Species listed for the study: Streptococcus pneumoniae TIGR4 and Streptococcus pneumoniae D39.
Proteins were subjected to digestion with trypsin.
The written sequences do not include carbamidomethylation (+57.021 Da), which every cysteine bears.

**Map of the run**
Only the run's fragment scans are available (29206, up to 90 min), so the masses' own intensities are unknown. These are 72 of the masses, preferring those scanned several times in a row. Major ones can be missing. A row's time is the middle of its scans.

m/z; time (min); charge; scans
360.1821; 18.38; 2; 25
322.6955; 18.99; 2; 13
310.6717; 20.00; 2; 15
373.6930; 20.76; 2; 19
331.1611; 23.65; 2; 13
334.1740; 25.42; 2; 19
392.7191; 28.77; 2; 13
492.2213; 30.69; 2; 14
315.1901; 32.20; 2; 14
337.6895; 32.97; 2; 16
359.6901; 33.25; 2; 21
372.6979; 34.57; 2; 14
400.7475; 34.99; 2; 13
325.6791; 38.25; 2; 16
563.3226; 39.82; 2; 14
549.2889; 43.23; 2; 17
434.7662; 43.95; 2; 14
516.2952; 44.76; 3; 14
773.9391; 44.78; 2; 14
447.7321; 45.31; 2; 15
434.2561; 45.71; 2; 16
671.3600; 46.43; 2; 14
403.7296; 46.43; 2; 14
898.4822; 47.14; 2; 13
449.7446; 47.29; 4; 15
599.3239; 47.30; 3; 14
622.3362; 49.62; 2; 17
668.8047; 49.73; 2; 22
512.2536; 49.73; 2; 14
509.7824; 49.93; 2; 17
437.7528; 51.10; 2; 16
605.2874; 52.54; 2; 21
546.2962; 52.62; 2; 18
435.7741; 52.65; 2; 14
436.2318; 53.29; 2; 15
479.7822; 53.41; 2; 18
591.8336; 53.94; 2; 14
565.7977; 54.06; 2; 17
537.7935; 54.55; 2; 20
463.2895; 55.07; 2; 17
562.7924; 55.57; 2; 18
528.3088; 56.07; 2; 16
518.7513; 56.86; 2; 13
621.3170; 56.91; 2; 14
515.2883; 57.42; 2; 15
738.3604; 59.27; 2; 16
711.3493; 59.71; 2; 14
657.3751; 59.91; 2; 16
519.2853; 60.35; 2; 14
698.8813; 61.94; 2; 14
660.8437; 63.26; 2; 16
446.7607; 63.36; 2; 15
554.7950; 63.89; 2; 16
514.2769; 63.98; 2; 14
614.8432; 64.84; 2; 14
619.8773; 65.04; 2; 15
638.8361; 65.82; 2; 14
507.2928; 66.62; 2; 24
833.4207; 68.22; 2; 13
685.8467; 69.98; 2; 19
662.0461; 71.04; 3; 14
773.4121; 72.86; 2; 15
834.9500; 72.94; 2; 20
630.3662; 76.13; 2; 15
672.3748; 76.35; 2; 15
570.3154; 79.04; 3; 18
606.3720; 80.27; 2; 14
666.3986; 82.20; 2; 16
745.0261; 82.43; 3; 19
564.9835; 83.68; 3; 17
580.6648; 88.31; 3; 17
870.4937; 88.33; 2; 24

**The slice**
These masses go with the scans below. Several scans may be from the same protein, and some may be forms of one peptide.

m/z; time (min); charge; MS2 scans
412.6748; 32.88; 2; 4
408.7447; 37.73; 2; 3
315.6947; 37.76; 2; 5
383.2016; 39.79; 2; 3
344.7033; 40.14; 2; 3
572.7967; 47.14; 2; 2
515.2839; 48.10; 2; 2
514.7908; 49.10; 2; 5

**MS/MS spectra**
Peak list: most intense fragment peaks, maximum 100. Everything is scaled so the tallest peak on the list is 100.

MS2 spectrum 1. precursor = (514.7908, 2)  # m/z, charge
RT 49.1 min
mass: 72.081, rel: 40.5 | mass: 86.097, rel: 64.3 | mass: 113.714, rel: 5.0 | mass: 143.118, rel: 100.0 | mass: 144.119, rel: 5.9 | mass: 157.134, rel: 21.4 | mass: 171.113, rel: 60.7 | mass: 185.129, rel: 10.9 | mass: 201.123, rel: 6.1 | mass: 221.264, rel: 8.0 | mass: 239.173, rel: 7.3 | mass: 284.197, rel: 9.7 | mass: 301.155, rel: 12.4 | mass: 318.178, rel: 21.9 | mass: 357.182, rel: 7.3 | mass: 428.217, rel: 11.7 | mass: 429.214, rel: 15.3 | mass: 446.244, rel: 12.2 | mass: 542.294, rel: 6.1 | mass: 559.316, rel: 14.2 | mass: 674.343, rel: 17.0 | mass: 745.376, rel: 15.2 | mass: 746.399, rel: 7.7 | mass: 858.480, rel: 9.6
Marked peaks: 318.178 [y3 +NGK], 446.244 [y4 +Q], 559.316 [y5 +I], 674.343 [y6 +D], 745.376 [y7 +A], 858.480 [y8 +L], 171.113 [b2 +AV], 284.197 [b3 +L], 301.155 [y3-NH3], 429.214 [y4-NH3], 542.294 [y5-NH3], 143.118 [a2], 157.134 [LA-CO internal], 185.129 [LA internal], 428.217 [ADIQ internal], 72.081 [immonium V], 86.097 [immonium L/I]
Putative peptide: AVLADIQNGK (confidence 99%)
Source protein: Ketol-acid reductoisomerase (NADP(+)) (ilvC, Q04M32)

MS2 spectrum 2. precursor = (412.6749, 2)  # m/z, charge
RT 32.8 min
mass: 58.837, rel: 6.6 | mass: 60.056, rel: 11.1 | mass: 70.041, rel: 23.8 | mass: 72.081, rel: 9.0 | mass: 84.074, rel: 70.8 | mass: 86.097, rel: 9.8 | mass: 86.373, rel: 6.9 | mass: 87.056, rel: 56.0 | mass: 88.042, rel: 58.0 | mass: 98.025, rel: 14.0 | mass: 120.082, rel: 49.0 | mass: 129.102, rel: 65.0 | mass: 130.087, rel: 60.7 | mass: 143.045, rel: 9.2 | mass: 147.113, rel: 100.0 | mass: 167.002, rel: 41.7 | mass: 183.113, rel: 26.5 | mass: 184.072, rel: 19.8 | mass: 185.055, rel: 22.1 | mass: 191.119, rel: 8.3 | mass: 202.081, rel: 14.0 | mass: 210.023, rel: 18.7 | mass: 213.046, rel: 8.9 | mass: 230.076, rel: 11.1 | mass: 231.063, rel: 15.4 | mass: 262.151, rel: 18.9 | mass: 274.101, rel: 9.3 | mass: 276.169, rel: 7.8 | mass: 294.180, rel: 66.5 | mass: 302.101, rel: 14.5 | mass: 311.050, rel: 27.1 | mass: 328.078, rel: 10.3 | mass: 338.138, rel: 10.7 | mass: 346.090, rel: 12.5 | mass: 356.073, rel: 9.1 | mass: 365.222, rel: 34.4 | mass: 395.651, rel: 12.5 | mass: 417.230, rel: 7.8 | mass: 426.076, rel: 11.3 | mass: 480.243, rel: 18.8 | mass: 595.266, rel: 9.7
Marked peaks: 147.113 [y1 +K], 294.180 [y2 +F], 365.222 [y3 +A], 480.243 [y4 +D], 595.266 [y5 +D], 230.076 [b2 +ND], 129.102 [y1-H2O], 130.087 [y1-NH3], 276.169 [y2-H2O], 328.078 [b3-NH3], 87.056 [a1], 202.081 [a2], 346.090 [DDD internal], 120.082 [immonium F]
Putative peptide: NDDDAFK (confidence 99%)
Source protein: Ketol-acid reductoisomerase (NADP(+)) (ilvC, Q04M32)

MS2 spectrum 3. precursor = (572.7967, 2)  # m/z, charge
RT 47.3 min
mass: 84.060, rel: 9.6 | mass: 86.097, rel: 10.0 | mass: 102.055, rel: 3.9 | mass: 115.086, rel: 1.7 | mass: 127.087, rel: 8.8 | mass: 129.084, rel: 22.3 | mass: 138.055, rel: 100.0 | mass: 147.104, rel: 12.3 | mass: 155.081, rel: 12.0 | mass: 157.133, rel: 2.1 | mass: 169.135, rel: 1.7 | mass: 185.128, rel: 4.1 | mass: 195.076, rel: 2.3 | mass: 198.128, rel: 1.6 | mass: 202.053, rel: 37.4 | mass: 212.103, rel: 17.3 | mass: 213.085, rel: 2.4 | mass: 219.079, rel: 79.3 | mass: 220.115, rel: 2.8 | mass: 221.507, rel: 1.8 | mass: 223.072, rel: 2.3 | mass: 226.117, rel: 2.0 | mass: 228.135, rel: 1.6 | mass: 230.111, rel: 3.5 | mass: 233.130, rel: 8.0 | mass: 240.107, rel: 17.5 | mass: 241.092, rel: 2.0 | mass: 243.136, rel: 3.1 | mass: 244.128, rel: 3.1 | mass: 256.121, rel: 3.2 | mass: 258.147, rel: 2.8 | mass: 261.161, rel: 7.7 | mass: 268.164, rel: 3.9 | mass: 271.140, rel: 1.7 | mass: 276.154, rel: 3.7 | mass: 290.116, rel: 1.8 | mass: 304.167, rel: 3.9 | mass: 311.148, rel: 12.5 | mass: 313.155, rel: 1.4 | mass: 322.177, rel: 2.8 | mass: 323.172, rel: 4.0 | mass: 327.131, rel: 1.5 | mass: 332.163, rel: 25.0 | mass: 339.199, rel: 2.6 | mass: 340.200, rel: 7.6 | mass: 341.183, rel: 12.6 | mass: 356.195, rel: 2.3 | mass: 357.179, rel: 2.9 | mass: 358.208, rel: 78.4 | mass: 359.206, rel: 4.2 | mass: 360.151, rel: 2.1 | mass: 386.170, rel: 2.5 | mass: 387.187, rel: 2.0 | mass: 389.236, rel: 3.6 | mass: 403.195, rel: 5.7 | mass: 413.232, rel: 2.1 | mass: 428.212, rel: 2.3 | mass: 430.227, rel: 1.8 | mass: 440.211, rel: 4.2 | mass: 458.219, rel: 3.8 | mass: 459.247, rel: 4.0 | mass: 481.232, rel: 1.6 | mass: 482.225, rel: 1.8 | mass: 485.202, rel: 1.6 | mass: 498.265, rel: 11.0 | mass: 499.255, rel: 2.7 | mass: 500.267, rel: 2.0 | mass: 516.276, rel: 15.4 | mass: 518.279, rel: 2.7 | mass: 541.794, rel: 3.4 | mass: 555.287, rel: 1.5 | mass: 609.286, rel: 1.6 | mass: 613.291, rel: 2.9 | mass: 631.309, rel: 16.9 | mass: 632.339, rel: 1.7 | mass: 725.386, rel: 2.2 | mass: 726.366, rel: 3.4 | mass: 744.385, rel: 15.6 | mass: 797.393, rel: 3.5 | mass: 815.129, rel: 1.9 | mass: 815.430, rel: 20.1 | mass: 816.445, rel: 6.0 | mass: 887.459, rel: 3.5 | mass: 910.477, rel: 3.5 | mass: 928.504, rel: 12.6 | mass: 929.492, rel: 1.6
Marked peaks: 276.154 [y2 +EK], 389.236 [y3 +I], 518.279 [y4 +E], 816.445 [y7 +ANL], 258.147 [y2-H2O], 500.267 [y4-H2O], 102.055 [a1], 230.111 [a2], 86.097 [immonium L/I]
Putative peptide: EQAANLEIEK (confidence 90%)
Source protein: Ketol-acid reductoisomerase (NADP(+)) (ilvC, Q04M32)
Likely also present: AM[+15.9949]IALDGTPNK [z=2] - 219.079 [b2], 332.163 [b3], 358.208 [y3], 516.276 [y5], 631.309 [b6], 744.385 [y7], 815.430 [y8], 928.504 [y9]

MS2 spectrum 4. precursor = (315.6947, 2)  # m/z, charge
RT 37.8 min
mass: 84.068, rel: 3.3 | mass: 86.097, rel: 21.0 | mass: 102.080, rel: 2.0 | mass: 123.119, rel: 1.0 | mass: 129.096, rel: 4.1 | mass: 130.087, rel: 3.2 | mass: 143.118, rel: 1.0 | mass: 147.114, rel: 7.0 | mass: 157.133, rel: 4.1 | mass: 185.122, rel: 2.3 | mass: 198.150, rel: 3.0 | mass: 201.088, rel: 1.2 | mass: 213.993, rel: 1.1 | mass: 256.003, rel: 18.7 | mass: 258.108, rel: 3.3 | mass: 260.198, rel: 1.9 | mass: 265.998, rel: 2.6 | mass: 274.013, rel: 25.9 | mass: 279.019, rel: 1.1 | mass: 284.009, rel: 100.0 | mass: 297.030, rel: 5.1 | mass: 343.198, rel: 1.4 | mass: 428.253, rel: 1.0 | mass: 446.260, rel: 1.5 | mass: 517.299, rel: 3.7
Marked peaks: nothing assigned
Putative peptide: no reliable match

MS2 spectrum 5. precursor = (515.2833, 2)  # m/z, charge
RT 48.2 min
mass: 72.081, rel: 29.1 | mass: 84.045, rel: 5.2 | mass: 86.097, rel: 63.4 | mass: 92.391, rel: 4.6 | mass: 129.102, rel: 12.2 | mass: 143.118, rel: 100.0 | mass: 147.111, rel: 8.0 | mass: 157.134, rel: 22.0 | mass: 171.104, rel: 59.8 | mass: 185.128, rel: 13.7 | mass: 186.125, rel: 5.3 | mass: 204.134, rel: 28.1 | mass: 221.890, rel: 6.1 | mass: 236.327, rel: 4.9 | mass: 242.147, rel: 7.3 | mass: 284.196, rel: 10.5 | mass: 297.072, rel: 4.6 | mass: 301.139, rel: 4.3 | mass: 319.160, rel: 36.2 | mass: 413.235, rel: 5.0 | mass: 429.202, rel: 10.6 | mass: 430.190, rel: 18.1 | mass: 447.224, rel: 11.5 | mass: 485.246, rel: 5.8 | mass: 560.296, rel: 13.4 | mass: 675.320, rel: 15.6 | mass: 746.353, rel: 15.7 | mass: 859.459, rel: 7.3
Relative to scan 1, this peptide measures about 0.99 Da heavier. The peaks in common include scan 1's b3. Shifted by that mass: scan 1's y3 to 319.160, y4 to 447.224, y5 to 560.296, y6 to 675.320, y8 to 859.459.
Marked peaks: 147.111 [y1 +K], 204.134 [y2 +G], 319.160 [y3 +N[+0.9840]], 447.224 [y4 +Q], 560.296 [y5 +I], 675.320 [y6 +D], 859.459 [y8 +LA], 284.196 [b3 +AVL], 129.102 [y1-H2O], 430.190 [y4-NH3], 143.118 [a2], 157.134 [LA-CO internal], 185.128 [LA internal], 242.147 [IQ internal], 72.081 [immonium V], 84.045 [immonium Q-NH3], 86.097 [immonium L/I]
Putative peptide: AVLADIQN[+0.9840]GK (confidence 99%)
Source protein: Ketol-acid reductoisomerase (NADP(+)) (ilvC, Q04M32)

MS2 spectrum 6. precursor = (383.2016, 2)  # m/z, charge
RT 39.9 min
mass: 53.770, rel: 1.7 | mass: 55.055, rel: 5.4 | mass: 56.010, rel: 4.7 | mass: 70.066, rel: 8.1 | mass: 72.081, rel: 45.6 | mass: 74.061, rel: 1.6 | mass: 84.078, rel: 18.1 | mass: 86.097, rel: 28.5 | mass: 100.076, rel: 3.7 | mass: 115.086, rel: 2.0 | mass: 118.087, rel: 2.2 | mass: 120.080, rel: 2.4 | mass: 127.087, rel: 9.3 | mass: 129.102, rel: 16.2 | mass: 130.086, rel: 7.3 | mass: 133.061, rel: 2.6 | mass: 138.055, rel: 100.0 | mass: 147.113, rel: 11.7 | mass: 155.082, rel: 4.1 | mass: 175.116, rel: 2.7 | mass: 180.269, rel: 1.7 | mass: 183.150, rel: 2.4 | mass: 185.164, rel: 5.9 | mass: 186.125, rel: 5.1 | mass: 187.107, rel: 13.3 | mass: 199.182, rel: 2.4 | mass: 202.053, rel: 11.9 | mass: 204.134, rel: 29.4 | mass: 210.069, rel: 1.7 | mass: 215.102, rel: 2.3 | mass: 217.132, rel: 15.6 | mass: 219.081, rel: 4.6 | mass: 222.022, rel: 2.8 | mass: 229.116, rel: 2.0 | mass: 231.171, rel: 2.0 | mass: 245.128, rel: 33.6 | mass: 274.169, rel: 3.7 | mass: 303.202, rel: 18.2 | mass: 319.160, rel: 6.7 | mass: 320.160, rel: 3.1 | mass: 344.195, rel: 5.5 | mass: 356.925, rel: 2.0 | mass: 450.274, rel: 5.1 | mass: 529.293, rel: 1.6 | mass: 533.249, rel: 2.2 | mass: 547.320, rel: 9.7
Marked peaks: 147.113 [y1 +K], 204.134 [y2 +G], 303.202 [y3 +V], 450.274 [y4 +F], 547.320 [y5 +P], 274.169 [y5²⁺], 219.081 [b2 +AM[+15.9949]], 129.102 [y1-H2O], 130.086 [y1-NH3], 186.125 [y2-H2O], 187.107 [y2-NH3], 155.082 [b2-CH4SO], 344.195 [PFV internal], 70.066 [immonium P], 72.081 [immonium V], 120.080 [immonium F]
Putative peptide: AM[+15.9949]PFVGK (confidence 99%)
Source protein: Ketol-acid reductoisomerase (NADP(+)) (ilvC, Q04M32)

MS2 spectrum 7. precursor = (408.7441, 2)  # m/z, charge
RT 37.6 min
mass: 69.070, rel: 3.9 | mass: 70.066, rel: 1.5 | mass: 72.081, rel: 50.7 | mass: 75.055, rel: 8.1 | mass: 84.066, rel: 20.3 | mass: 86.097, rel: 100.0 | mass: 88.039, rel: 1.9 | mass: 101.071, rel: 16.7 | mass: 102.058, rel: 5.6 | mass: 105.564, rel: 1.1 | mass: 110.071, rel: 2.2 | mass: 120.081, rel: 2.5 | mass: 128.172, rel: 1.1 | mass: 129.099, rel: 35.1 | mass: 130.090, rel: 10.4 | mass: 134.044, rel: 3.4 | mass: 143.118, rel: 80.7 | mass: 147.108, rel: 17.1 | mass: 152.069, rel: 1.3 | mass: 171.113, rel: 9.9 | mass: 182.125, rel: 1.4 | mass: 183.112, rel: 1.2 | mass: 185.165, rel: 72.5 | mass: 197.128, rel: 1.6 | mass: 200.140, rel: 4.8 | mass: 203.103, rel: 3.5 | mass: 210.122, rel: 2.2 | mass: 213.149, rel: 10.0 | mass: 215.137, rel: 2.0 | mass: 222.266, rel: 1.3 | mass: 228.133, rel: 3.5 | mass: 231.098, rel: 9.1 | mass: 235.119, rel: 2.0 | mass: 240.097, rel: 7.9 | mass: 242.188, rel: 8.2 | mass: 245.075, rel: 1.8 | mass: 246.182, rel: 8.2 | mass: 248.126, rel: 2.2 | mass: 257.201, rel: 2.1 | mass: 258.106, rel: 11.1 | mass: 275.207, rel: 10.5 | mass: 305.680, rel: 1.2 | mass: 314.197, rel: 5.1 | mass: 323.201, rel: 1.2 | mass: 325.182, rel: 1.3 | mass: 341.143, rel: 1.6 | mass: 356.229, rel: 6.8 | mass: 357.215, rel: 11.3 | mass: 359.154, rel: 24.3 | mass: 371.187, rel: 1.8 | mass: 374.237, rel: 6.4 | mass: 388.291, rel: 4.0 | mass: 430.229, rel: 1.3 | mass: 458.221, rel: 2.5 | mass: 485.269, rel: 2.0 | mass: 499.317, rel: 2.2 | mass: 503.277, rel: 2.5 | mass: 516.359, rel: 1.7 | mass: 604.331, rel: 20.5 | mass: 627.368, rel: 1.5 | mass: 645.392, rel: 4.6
Marked peaks: 246.182 [y2 +VK], 374.237 [y3 +Q], 503.277 [y4 +E], 604.331 [y5 +T], 356.229 [y3-H2O], 357.215 [y3-NH3], 485.269 [y4-H2O], 185.165 [a2], 197.128 [IT-H2O internal], 200.140 [QV-CO internal], 203.103 [TE-CO internal], 215.137 [IT internal], 228.133 [QV internal], 231.098 [TE internal], 240.097 [EQ-H2O internal], 258.106 [EQ internal], 341.143 [TEQ-H2O internal], 359.154 [TEQ internal], 458.221 [TEQV internal], 72.081 [immonium V], 86.097 [immonium L/I], 101.071 [immonium Q]
Putative peptide: VITEQVK (confidence 95%)
Source protein: Ketol-acid reductoisomerase (NADP(+)) (ilvC, Q04M32)

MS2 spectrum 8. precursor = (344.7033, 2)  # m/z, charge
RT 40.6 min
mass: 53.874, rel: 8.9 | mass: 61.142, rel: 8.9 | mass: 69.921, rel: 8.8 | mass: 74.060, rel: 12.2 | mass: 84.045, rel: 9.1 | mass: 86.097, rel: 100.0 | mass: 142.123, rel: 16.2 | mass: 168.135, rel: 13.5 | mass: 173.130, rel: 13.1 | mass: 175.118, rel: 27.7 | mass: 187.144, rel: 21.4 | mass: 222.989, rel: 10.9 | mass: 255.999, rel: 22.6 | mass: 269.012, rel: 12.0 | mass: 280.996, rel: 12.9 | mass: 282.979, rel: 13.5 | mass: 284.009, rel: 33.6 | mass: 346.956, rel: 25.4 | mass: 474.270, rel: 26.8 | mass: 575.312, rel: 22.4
Marked peaks: 474.270 [y5], 575.312 [y6 +T], 187.144 [a2], 74.060 [immonium T], 86.097 [immonium L/I]
Putative peptide: ITGVGNK (confidence 90%)
Source protein: Zinc metalloprotease B (zmpB, A0A1M4NJ66)

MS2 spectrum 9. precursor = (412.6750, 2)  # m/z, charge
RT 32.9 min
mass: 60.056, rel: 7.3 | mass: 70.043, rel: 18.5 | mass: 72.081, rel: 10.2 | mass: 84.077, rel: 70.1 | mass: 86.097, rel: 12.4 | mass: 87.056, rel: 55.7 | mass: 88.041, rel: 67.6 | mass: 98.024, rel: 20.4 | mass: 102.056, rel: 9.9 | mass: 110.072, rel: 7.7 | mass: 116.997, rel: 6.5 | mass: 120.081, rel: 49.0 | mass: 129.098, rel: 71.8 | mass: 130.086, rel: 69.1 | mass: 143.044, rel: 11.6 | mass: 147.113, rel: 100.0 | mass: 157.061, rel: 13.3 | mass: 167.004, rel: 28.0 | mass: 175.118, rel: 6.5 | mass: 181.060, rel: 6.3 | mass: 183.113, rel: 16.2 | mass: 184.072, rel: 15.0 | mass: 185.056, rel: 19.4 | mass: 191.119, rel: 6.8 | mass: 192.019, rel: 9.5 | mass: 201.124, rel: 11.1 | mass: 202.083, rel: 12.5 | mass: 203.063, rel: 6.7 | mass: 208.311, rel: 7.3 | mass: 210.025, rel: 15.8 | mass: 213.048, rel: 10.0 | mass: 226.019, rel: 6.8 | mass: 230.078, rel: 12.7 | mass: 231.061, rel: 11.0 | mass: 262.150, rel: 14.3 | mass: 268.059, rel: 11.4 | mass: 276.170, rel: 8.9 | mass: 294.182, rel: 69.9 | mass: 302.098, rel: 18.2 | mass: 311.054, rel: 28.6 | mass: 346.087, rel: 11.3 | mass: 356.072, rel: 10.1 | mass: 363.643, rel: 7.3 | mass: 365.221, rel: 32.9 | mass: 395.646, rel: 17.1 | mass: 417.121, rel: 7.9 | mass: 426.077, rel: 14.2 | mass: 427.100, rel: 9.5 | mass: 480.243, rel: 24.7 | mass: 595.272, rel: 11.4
Same precursor as scan 2 and at about the same time. Shared peaks include scan 2's b2, y1, y2, y3, y4 and y5.
Marked peaks: 147.113 [y1 +K], 294.182 [y2 +F], 365.221 [y3 +A], 480.243 [y4 +D], 595.272 [y5 +D], 230.078 [b2 +ND], 130.086 [y1-NH3], 276.170 [y2-H2O], 213.048 [b2-NH3], 87.056 [a1], 202.083 [a2], 231.061 [DD internal], 302.098 [DDA internal], 346.087 [DDD internal], 120.081 [immonium F]
Putative peptide: NDDDAFK (confidence 99%)
Source protein: Ketol-acid reductoisomerase (NADP(+)) (ilvC, Q04M32)

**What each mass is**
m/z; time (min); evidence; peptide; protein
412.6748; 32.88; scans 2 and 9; NDDDAFK; ilvC
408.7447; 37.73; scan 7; VITEQVK; ilvC
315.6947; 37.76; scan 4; not assigned; -
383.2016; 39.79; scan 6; AM[+15.9949]PFVGK; ilvC
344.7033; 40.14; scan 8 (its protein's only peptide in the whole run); ITGVGNK; zmpB (rests on one peptide)
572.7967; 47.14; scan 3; EQAANLEIEK; ilvC
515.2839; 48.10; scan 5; AVLADIQN[+0.9840]GK; ilvC
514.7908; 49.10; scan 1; AVLADIQNGK; ilvC

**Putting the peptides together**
- Scans 1, 2, 3, 5, 6, 7 and 9: 5 peptides of Ketol-acid reductoisomerase (NADP(+)) (ilvC, Q04M32). These scans cover residues 266-272, 277-286, 307-316 and 324-337 of its 340 residues.